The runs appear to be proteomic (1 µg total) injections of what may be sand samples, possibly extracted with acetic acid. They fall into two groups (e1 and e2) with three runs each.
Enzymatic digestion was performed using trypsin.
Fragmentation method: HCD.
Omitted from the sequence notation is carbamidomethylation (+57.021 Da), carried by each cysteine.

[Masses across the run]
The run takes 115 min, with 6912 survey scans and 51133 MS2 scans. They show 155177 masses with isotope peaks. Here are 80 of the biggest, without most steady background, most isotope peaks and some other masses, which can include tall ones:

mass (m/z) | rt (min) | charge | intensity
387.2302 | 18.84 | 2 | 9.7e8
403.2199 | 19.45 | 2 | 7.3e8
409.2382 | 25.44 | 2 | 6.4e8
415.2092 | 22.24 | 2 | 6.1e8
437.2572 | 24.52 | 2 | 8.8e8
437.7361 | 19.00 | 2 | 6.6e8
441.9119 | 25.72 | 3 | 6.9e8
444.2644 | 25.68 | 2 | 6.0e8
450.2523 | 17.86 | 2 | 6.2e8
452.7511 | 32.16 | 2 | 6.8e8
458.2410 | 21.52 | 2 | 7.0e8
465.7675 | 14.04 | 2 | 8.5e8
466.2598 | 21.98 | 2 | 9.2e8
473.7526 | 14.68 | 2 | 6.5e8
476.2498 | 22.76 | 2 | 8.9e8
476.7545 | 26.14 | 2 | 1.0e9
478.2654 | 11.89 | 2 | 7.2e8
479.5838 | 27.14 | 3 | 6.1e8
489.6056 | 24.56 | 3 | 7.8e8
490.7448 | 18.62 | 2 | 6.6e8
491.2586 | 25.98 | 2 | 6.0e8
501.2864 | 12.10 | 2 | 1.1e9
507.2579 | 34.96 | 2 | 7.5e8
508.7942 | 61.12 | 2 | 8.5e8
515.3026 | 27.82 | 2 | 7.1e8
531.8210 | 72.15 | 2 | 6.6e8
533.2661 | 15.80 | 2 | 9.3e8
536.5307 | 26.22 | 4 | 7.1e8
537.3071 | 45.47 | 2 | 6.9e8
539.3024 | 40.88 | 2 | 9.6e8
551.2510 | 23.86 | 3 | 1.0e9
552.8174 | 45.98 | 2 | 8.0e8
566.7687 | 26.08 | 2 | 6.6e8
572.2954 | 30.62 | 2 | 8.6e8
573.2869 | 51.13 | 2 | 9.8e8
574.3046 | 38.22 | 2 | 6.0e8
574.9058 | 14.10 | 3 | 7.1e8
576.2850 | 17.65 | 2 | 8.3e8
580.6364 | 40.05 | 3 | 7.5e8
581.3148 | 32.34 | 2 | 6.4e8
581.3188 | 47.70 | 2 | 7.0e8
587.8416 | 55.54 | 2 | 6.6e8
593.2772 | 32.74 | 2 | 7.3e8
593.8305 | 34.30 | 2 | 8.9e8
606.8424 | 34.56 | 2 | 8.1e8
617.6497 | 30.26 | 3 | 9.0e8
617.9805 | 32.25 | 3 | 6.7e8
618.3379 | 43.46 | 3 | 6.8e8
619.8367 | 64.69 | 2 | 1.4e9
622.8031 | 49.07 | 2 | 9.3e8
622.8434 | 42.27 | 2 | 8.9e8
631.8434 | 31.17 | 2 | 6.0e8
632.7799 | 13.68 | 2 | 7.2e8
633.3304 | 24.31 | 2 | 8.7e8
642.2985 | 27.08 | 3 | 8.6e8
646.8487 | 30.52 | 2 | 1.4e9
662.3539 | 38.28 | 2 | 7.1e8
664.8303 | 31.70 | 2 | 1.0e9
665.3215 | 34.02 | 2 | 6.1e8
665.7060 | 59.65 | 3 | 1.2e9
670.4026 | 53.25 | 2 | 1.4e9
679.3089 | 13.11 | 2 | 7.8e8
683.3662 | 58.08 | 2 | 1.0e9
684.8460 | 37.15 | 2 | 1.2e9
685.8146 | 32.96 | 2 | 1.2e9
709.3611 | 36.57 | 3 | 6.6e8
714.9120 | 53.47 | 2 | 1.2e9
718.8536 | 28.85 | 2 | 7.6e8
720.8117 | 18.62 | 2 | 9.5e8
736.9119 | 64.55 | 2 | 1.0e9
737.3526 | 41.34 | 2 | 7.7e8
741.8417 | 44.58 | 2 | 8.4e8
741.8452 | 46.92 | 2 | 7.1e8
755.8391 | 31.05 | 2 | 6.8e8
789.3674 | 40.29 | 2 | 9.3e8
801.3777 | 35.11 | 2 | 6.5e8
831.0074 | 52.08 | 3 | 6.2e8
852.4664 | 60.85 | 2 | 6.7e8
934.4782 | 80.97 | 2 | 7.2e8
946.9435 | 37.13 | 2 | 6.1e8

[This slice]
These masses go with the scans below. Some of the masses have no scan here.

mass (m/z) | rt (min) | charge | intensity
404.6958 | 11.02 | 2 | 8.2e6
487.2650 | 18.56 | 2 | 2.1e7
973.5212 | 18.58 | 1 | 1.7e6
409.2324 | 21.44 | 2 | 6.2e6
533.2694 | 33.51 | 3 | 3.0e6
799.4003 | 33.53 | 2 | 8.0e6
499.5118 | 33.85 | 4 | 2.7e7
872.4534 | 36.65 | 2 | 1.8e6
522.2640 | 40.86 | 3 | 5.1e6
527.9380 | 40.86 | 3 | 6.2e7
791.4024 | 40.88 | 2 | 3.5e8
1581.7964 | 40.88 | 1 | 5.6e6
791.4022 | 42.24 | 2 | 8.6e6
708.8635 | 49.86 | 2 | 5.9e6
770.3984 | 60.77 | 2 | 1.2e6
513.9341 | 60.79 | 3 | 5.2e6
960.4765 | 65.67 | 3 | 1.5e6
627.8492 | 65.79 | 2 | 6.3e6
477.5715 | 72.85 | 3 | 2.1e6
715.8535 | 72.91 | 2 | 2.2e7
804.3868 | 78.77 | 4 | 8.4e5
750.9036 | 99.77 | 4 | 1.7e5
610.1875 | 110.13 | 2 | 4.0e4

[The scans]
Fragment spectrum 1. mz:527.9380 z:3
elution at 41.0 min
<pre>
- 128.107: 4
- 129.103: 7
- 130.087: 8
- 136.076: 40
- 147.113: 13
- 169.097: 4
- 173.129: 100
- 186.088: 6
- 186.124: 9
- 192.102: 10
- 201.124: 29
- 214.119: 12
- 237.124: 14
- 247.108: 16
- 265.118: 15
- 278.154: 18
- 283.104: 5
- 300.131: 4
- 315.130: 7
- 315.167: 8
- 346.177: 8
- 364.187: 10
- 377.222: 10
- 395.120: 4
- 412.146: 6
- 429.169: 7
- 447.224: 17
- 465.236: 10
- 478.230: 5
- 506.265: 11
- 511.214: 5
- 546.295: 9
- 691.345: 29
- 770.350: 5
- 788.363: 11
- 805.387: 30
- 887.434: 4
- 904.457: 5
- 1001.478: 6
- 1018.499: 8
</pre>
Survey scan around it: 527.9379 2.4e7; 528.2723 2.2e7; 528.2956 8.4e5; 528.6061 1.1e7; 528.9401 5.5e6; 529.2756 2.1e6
Peak assignments:
m/z 147.11: y1 +K
m/z 278.15: y2 +M
m/z 377.22: y3 +V
m/z 506.27: y4 +E
m/z 691.35: y6 +GQ
m/z 346.18: y6^2
m/z 805.39: y7 +N
m/z 904.46: y8 +V
m/z 1018.50: y9 +N
m/z 201.12: b2 +SL
m/z 364.19: b3 +Y
m/z 465.24: b4 +T
m/z 129.10: y1-18
m/z 130.09: y1-17
m/z 788.36: y7-17
m/z 887.43: y8-17
m/z 1001.48: y9-17
m/z 447.22: b4-18
m/z 546.30: b5-18
m/z 173.13: a2
m/z 186.09: int. GQ
m/z 186.12: int. VN-28
m/z 214.12: int. VN
m/z 237.12: int. YT-28
m/z 247.11: int. YT-18
m/z 265.12: int. YT
m/z 300.13: int. NGQ
m/z 315.13: int. GQE
m/z 315.17: int. TVN
m/z 478.23: int. YTVN
m/z 136.08: immonium Y
Peptide: SLYTVNVNGQEVMK
Estimated probability: 0.99
Not ruled out: -

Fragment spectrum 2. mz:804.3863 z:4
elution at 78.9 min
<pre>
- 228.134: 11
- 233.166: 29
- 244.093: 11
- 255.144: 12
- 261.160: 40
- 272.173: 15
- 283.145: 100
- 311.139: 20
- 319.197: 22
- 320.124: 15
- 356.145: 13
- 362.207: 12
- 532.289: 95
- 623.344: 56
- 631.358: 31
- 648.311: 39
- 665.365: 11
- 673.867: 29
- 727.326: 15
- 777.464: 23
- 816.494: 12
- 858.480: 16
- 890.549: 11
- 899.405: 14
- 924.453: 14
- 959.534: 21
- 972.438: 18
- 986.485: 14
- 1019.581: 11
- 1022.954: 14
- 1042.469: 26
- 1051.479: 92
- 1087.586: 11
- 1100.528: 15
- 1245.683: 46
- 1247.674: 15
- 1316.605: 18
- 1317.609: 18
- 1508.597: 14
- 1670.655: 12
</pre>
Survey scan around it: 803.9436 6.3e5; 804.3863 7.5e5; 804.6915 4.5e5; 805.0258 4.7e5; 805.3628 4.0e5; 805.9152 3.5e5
Peak assignments:
m/z 648.31: y5
m/z 986.49: y8-17
Peptide: FSSSATAIAQAMINATQTEETGNQIWNNSK isolated at M+1
Estimated probability: 0.35
Not ruled out: -

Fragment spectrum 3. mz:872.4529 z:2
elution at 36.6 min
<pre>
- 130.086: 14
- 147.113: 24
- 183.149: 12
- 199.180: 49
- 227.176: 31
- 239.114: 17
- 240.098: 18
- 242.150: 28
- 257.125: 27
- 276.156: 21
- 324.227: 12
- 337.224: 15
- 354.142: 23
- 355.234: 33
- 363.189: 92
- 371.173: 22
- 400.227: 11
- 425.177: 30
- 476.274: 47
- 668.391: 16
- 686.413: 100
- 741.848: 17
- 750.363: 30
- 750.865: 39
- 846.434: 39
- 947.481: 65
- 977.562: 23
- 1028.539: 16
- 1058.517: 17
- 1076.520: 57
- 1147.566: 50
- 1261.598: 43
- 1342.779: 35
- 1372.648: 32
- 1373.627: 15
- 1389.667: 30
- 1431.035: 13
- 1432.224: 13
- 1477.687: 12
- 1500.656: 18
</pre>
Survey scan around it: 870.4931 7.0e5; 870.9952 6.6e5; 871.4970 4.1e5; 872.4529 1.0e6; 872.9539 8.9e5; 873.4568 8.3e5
Peak assignments:
m/z 147.11: y1 +K
m/z 276.16: y2 +E
m/z 363.19: y3 +S
m/z 476.27: y4 +L
m/z 686.41: y6 +PI
m/z 846.43: y7 +C
m/z 947.48: y8 +T
m/z 1076.52: y9 +E
m/z 1147.57: y10 +A
m/z 1261.60: y11 +N
m/z 1389.67: y12 +Q
m/z 227.18: b2 +IL
m/z 355.23: b3 +Q
m/z 130.09: y1-17
m/z 668.39: y6-18
m/z 1058.52: y9-18
m/z 1372.65: y12-17
m/z 750.36: y13-18^2
m/z 750.87: y13-17^2
m/z 337.22: b3-18
m/z 199.18: a2
m/z 242.15: int. LQ
m/z 257.13: int. QQ
m/z 324.23: int. PIL
m/z 371.17: int. CPI
Peptide: ILQQNAETCPILSEK
Estimated probability: 0.99
Not ruled out: -

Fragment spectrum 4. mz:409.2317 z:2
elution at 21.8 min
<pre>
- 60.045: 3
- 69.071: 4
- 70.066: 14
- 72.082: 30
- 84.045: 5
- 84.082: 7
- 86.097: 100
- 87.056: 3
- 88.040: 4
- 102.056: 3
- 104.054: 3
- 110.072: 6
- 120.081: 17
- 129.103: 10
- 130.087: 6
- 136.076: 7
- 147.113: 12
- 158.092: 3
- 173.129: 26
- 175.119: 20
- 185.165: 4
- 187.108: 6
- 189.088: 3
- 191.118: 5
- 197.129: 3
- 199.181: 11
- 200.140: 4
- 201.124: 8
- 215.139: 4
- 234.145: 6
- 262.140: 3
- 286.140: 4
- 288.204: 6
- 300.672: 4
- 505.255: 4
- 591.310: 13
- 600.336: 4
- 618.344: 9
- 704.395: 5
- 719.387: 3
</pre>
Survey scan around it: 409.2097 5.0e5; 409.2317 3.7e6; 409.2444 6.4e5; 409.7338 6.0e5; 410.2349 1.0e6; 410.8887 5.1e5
Peak assignments: no assignments
Peptide: none found

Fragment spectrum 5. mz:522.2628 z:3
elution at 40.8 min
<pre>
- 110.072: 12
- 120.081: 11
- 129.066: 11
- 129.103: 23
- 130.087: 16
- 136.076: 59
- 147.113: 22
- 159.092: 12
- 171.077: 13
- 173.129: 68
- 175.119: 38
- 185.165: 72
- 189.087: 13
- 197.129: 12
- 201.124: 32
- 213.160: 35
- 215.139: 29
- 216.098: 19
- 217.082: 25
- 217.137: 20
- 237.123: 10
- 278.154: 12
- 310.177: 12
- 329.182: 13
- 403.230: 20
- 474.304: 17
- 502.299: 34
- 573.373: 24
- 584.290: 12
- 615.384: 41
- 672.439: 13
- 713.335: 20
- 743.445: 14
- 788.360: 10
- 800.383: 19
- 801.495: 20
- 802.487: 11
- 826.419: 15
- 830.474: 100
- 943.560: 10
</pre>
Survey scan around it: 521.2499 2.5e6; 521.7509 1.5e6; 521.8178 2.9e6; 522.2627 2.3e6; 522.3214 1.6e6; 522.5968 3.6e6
Peak assignments:
m/z 147.11: y1 +K
m/z 278.15: y2 +M
m/z 788.36: y7
m/z 201.12: b2 +SL
m/z 129.10: y1-18
m/z 130.09: y1-17
m/z 173.13: a2
m/z 136.08: immonium Y
Peptide: SLYTVNVN(-17.03)GQEVMK
Estimated probability: 0.20
Not ruled out: SLYTVN(-17.03)VNGQEVMK - 0.10; SLYTVNVNGQ(-17.03)EVMK - 0.05
The doubt is over which residue is modified.

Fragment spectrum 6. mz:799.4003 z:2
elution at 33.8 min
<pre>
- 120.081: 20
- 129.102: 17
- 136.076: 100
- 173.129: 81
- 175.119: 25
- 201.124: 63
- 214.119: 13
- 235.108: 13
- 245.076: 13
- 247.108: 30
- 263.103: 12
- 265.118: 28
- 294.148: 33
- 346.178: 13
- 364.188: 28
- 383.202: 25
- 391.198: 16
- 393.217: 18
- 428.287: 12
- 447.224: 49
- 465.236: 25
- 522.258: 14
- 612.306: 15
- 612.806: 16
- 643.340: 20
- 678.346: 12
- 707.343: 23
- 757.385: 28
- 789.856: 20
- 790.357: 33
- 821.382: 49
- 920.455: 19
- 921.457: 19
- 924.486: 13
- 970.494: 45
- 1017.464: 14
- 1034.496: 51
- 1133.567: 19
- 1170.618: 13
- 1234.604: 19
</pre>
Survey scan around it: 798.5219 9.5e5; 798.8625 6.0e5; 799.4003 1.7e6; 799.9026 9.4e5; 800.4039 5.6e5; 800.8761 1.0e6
Compared with scan 1, this peptide measures about 15.99 Da heavier. Shared peaks include scan 1's b2, b3 and b4. Moved by the same mass: scan 1's y2 to 294.15, y3 to 393.22, y4 to 522.26, y6 to 707.34, y7 to 821.38.
Peak assignments:
m/z 294.15: y2 +M(+15.99)K
m/z 393.22: y3 +V
m/z 522.26: y4 +E
m/z 707.34: y6 +GQ
m/z 821.38: y7 +N
m/z 920.46: y8 +V
m/z 1034.50: y9 +N
m/z 1133.57: y10 +V
m/z 1234.60: y11 +T
m/z 201.12: b2 +SL
m/z 364.19: b3 +Y
m/z 465.24: b4 +T
m/z 678.35: b6 +VN
m/z 129.10: y1-18
m/z 643.34: y6-64
m/z 757.39: y7-64
m/z 970.49: y9-64
m/z 1017.46: y9-17
m/z 1170.62: y11-64
m/z 346.18: b3-18
m/z 447.22: b4-18
m/z 173.13: a2
m/z 214.12: int. VN
m/z 247.11: int. YT-18
m/z 265.12: int. YT
m/z 136.08: immonium Y
m/z 921.46: y8 isotope
Peptide: SLYTVNVNGQEVM(+15.99)K
Estimated probability: 0.99
Not ruled out: -

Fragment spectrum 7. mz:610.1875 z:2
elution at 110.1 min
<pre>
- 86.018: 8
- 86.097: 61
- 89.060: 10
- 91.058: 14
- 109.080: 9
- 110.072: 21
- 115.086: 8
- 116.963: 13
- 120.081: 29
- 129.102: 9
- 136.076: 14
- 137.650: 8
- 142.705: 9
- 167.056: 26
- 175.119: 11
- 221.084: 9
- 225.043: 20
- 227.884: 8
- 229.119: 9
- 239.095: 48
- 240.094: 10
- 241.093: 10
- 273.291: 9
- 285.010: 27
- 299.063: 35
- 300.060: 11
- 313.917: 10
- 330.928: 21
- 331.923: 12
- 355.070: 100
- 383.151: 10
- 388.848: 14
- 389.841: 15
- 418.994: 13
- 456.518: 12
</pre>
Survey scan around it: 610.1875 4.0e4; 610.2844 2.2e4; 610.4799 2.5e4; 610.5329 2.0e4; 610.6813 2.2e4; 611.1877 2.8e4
Peak assignments: no assignments
Peptide: no confident match

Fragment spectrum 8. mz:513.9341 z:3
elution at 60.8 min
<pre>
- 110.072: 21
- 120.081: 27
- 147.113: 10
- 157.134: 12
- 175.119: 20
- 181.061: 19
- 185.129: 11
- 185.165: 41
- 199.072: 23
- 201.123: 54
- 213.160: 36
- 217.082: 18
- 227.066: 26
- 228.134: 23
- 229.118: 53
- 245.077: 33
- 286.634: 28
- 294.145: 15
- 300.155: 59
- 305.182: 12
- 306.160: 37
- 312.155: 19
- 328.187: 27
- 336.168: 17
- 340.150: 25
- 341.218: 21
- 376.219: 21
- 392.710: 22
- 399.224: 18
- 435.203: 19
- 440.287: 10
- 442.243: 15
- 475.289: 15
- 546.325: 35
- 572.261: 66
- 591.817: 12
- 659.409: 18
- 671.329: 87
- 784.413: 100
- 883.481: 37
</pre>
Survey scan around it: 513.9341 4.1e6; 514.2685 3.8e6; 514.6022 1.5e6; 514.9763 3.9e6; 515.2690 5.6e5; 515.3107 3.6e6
Peak assignments:
m/z 175.12: y1 +R
m/z 306.16: y2 +M
m/z 435.20: y3 +E
m/z 572.26: y4 +H
m/z 286.63: y4^2
m/z 671.33: y5 +V
m/z 336.17: y5^2
m/z 784.41: y6 +I
m/z 392.71: y6^2
m/z 883.48: y7 +V
m/z 442.24: y7^2
m/z 591.82: y10^2 +ADL
m/z 245.08: b2 +ED
m/z 227.07: b2-18
m/z 340.15: b3-18
m/z 217.08: a2
m/z 157.13: int. LA-28
m/z 185.13: int. LA
m/z 185.17: int. LV-28
m/z 201.12: int. DL-28
m/z 213.16: int. LV
m/z 229.12: int. DL
m/z 300.16: int. DLA
m/z 328.19: int. DLV
m/z 399.22: int. ADLV
m/z 110.07: immonium H
Peptide: EDLADLVIVHEMR
Estimated probability: 0.99
Not ruled out: -

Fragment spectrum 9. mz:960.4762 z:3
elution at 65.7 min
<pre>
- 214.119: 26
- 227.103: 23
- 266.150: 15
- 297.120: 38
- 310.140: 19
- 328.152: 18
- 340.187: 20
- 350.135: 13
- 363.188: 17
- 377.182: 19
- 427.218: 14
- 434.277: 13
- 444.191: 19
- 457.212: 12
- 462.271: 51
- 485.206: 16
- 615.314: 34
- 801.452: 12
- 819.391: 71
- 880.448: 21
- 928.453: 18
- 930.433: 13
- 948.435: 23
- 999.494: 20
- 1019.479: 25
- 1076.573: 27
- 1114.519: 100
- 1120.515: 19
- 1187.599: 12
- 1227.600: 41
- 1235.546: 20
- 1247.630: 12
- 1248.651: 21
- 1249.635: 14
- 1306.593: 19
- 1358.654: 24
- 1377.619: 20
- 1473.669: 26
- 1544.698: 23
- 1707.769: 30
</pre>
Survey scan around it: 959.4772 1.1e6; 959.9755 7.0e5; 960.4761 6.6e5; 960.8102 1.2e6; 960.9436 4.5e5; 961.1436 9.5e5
Peak assignments:
m/z 363.19: y3 +SEK
m/z 819.39: y7
m/z 948.44: y8 +E
m/z 1019.48: y9 +A
m/z 1120.52: y10 +T
m/z 1235.55: y11 +D
m/z 1306.59: y12 +A
m/z 1377.62: y13 +A
m/z 615.31: b5
m/z 880.45: b8 +PPA
m/z 1076.57: b10 +PV
m/z 930.43: y8-18
m/z 485.21: b4-17
m/z 266.15: int. PPA
m/z 310.14: int. PTE-18
m/z 328.15: int. PTE
m/z 340.19: int. PEL
m/z 427.22: int. VPTE
m/z 457.21: int. PMEV
m/z 462.27: int. PPAPV
Peptide: QFPELPPAPVPTEVAADTAEPMEVSEK
Estimated probability: 0.90
Not ruled out: -
Probable second peptide in the scan: NVYADMLGEENAYLYR, 2+, precursor 960.94. Ions: b2 214.12, b3 377.18, y7 928.45, y9 1114.52, y10 1227.60, y12 1473.67, y13 1544.70, y14 1707.77

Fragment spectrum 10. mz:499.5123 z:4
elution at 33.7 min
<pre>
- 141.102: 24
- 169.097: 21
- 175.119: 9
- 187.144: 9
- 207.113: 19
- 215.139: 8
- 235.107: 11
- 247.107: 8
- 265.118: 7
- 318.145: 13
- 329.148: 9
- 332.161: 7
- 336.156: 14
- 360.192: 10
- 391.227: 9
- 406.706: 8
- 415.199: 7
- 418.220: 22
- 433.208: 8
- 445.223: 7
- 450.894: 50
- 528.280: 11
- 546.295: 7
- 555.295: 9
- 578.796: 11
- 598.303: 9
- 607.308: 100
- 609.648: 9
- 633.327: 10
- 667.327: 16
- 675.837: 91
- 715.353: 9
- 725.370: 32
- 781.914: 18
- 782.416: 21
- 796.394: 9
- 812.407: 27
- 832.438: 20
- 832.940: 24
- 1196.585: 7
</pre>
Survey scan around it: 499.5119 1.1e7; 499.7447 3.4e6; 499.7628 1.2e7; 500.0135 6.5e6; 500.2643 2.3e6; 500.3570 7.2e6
Peak assignments:
m/z 175.12: y1 +R
m/z 418.22: y3 +WG
m/z 715.35: y6 +PAE
m/z 812.41: y7 +P
m/z 406.71: y7^2
m/z 578.80: y10^2 +TSR
m/z 607.31: y11^2 +G
m/z 675.84: y12^2 +H
m/z 450.89: y12^3
m/z 725.37: y13^2 +V
m/z 781.91: y14^2 +L
m/z 832.44: y15^2 +T
m/z 555.30: y15^3
m/z 609.65: y16^3 +Y
m/z 633.33: y17^3 +A
m/z 169.10: b2 +PA
m/z 332.16: b3 +Y
m/z 433.21: b4 +T
m/z 546.30: b5 +L
m/z 782.42: b7 +VH
m/z 1196.59: y11-17
m/z 598.30: y11-18^2
m/z 667.33: y12-17^2
m/z 415.20: b4-18
m/z 141.10: a2
m/z 187.14: int. TL-28
m/z 207.11: int. AY-28
m/z 215.14: int. TL
m/z 235.11: int. AY
m/z 247.11: int. YT-18
m/z 265.12: int. YT
m/z 318.15: int. AYT-18
m/z 336.16: int. AYT
m/z 832.94: y15^2 isotope
Peptide: PAYTLVHGTSRPPAEWGR
Estimated probability: 0.99
Not ruled out: -

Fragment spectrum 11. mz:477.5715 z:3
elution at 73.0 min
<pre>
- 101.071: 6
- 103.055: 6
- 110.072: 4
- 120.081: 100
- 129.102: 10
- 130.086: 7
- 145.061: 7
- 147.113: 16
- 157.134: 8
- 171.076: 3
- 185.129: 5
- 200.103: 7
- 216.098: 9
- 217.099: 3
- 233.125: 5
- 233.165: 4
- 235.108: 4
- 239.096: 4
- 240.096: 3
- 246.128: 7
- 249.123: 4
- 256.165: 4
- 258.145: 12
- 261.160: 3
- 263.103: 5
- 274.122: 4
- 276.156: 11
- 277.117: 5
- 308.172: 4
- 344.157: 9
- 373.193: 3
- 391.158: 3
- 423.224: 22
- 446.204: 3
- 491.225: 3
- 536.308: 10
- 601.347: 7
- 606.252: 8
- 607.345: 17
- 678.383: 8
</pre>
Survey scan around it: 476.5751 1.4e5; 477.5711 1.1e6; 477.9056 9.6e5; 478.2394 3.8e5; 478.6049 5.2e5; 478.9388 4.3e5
Peak assignments:
m/z 147.11: y1 +K
m/z 276.16: y2 +E
m/z 423.22: y3 +F
m/z 536.31: y4 +I
m/z 607.35: y5 +A
m/z 678.38: y6 +A
m/z 145.06: b2 +SG
m/z 216.10: b3 +A
m/z 344.16: b4 +Q
m/z 491.23: b5 +F
m/z 606.25: b6 +D
m/z 129.10: y1-18
m/z 130.09: y1-17
m/z 258.15: y2-18
m/z 157.13: int. AI-28
m/z 185.13: int. AI
m/z 200.10: int. AQ
m/z 233.17: int. IF-28
m/z 235.11: int. FD-28
m/z 249.12: int. FE-28
m/z 256.17: int. AAI
m/z 261.16: int. IF
m/z 263.10: int. FD
m/z 277.12: int. FE
m/z 101.07: immonium Q
m/z 120.08: immonium F
Peptide: SGAQFDFAAIFEK
Estimated probability: 0.99
Not ruled out: -

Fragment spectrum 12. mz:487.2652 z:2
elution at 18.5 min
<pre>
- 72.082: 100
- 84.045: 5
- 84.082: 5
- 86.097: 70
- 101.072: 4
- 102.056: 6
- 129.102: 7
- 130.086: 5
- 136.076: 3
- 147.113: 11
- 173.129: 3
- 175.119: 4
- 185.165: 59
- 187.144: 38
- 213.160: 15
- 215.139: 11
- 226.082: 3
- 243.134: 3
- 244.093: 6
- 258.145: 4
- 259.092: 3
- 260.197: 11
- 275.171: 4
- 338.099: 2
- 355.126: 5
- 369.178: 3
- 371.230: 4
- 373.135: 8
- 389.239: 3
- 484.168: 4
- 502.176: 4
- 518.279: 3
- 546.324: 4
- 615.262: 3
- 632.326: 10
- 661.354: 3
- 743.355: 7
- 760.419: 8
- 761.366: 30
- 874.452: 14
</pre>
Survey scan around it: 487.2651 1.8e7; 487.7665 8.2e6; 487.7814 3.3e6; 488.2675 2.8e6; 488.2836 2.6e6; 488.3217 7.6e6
Peak assignments:
m/z 147.11: y1 +K
m/z 260.20: y2 +L
m/z 389.24: y3 +E
m/z 518.28: y4 +E
m/z 632.33: y5 +N
m/z 761.37: y6 +E
m/z 874.45: y7 +L
m/z 213.16: b2 +VL
m/z 129.10: y1-18
m/z 130.09: y1-17
m/z 371.23: y3-18
m/z 743.36: y6-18
m/z 185.17: a2
m/z 215.14: int. LE-28
m/z 226.08: int. EN-18
m/z 243.13: int. LE
m/z 244.09: int. EN
m/z 259.09: int. EE
m/z 355.13: int. ENE-18
m/z 373.14: int. ENE
m/z 502.18: int. ENEE
m/z 72.08: immonium V
m/z 84.05: immonium E-18
m/z 84.08: immonium K-17
m/z 86.10: immonium L/I
m/z 102.06: immonium E
Peptide: VLENEELK
Estimated probability: 0.99
Not ruled out: -

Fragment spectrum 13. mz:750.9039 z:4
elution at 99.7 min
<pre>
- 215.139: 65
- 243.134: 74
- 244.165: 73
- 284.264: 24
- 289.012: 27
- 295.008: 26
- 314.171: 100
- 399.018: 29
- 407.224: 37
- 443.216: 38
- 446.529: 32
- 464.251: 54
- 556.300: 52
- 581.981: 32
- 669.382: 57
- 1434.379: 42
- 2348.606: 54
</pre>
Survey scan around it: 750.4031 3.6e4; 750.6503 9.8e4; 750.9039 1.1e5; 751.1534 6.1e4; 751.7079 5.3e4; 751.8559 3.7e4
Peak assignments:
m/z 244.17: y2 +PK
m/z 407.22: y3 +Y
m/z 464.25: y4 +G
m/z 243.13: b2 +IE
m/z 314.17: b3 +A
m/z 556.30: b5 +IE
m/z 669.38: b6 +I
m/z 215.14: a2
m/z 443.22: int. EAIE
Peptide: IEAIEILLTDWIHQAAFQNNTIGYPK isolated at M+2
Estimated probability: 0.85
Not ruled out: -

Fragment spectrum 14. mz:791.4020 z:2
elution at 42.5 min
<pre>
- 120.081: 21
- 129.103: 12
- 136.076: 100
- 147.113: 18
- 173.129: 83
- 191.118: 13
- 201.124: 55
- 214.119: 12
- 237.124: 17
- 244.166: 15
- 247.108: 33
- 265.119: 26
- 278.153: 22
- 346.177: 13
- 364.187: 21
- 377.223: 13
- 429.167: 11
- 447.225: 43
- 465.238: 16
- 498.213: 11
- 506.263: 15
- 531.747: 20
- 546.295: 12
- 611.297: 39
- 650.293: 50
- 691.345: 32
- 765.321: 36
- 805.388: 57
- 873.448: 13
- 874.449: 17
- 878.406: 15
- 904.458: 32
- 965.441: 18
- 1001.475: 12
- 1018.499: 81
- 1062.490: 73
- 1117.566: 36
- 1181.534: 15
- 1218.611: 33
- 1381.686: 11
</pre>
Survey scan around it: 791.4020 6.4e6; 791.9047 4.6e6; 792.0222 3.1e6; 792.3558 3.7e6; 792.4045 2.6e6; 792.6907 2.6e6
Same neutral mass as scan 1, in a different charge state. Recurring here: scan 1's y1, y2, y3, y4, y6, y7, y8 and y9.
Peak assignments:
m/z 147.11: y1 +K
m/z 278.15: y2 +M
m/z 377.22: y3 +V
m/z 506.26: y4 +E
m/z 691.35: y6 +GQ
m/z 805.39: y7 +N
m/z 904.46: y8 +V
m/z 1018.50: y9 +N
m/z 1117.57: y10 +V
m/z 1218.61: y11 +T
m/z 1381.69: y12 +Y
m/z 201.12: b2 +SL
m/z 364.19: b3 +Y
m/z 465.24: b4 +T
m/z 129.10: y1-18
m/z 1001.48: y9-17
m/z 346.18: b3-18
m/z 447.23: b4-18
m/z 546.30: b5-18
m/z 873.45: b8-18
m/z 173.13: a2
m/z 214.12: int. VN
m/z 237.12: int. YT-28
m/z 247.11: int. YT-18
m/z 265.12: int. YT
m/z 136.08: immonium Y
Peptide: SLYTVNVNGQEVMK
Estimated probability: 0.99
Not ruled out: -

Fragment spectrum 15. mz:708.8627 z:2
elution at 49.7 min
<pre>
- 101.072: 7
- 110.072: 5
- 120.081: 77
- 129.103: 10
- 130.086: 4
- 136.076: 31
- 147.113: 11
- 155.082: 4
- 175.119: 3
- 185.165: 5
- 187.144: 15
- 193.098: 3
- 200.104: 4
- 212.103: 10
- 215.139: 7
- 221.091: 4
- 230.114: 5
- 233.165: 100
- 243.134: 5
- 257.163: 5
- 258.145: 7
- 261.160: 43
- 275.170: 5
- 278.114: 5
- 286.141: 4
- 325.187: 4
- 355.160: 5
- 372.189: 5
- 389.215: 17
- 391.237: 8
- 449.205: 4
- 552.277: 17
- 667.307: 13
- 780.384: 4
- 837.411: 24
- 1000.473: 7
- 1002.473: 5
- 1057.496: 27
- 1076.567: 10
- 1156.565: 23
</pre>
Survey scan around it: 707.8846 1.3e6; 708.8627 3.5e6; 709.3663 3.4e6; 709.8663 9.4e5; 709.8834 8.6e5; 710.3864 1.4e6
Peak assignments:
m/z 147.11: y1 +K
m/z 275.17: y2 +Q
m/z 389.22: y3 +N
m/z 552.28: y4 +Y
m/z 667.31: y5 +D
m/z 780.38: y6 +L
m/z 837.41: y7 +G
m/z 1000.47: y8 +Y
m/z 1057.50: y9 +G
m/z 1156.57: y10 +V
m/z 261.16: b2 +FI
m/z 129.10: y1-18
m/z 130.09: y1-17
m/z 257.16: y2-18
m/z 258.15: y2-17
m/z 372.19: y3-17
m/z 233.17: a2
m/z 193.10: int. GY-28
m/z 221.09: int. GY
m/z 278.11: int. YN
m/z 286.14: int. GLD
m/z 449.21: int. YGLD
m/z 101.07: immonium Q
m/z 120.08: immonium F
m/z 136.08: immonium Y
Peptide: FIVGYGLDYNQK
Estimated probability: 0.99
Not ruled out: -

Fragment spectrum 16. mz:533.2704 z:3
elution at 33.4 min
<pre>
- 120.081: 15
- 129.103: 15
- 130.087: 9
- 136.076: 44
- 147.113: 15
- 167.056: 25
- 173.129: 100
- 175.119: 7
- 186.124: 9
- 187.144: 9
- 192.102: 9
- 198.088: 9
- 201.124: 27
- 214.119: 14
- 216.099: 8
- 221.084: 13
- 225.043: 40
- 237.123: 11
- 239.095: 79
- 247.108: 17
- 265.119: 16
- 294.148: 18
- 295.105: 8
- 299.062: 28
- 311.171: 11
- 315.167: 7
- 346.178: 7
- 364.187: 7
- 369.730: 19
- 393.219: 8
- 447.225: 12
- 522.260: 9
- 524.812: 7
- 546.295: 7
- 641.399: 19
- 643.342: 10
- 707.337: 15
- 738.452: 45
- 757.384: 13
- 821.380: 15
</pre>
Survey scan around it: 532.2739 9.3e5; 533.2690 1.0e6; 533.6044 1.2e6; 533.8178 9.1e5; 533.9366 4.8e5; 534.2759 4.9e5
Same neutral mass as scan 6, at another charge and at about the same time. The peaks in common include that scan's b2, b3, y2, y3, y4, y6 and y7.
Peak assignments:
m/z 147.11: y1 +K
m/z 294.15: y2 +M(+15.99)
m/z 393.22: y3 +V
m/z 522.26: y4 +E
m/z 707.34: y6 +GQ
m/z 821.38: y7 +N
m/z 201.12: b2 +SL
m/z 364.19: b3 +Y
m/z 129.10: y1-18
m/z 130.09: y1-17
m/z 643.34: y6-64
m/z 757.38: y7-64
m/z 346.18: b3-18
m/z 447.23: b4-18
m/z 546.30: b5-18
m/z 173.13: a2
m/z 315.17: int. TVN
m/z 136.08: immonium Y
Peptide: SLYTVNVNGQEVM(+15.99)K
Estimated probability: 0.99
Not ruled out: -

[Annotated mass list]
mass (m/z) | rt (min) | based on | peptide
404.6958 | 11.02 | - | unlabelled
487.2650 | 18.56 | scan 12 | VLENEELK
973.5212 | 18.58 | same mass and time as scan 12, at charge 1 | VLENEELK
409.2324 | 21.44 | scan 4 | unlabelled
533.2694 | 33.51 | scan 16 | SLYTVNVNGQEVM(+15.99)K
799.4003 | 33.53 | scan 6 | SLYTVNVNGQEVM(+15.99)K
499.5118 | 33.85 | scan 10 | PAYTLVHGTSRPPAEWGR
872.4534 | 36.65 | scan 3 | ILQQNAETCPILSEK
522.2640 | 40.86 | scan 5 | SLYTVNVN(-17.03)GQEVMK (only a guess)
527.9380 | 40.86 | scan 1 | SLYTVNVNGQEVMK
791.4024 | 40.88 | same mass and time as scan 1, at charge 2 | SLYTVNVNGQEVMK
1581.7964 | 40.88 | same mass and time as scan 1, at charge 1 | SLYTVNVNGQEVMK
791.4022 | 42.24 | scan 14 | SLYTVNVNGQEVMK
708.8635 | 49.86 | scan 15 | FIVGYGLDYNQK
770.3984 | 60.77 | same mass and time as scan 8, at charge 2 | EDLADLVIVHEMR
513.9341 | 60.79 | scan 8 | EDLADLVIVHEMR
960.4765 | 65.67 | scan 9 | QFPELPPAPVPTEVAADTAEPMEVSEK
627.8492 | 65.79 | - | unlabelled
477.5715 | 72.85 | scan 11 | SGAQFDFAAIFEK
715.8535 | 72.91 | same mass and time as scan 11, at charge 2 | SGAQFDFAAIFEK
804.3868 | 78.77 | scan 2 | FSSSATAIAQAMINATQTEETGNQIWNNSK isolated at M+1 (only a guess)
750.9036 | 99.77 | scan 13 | IEAIEILLTDWIHQAAFQNNTIGYPK isolated at M+2
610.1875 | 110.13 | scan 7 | unlabelled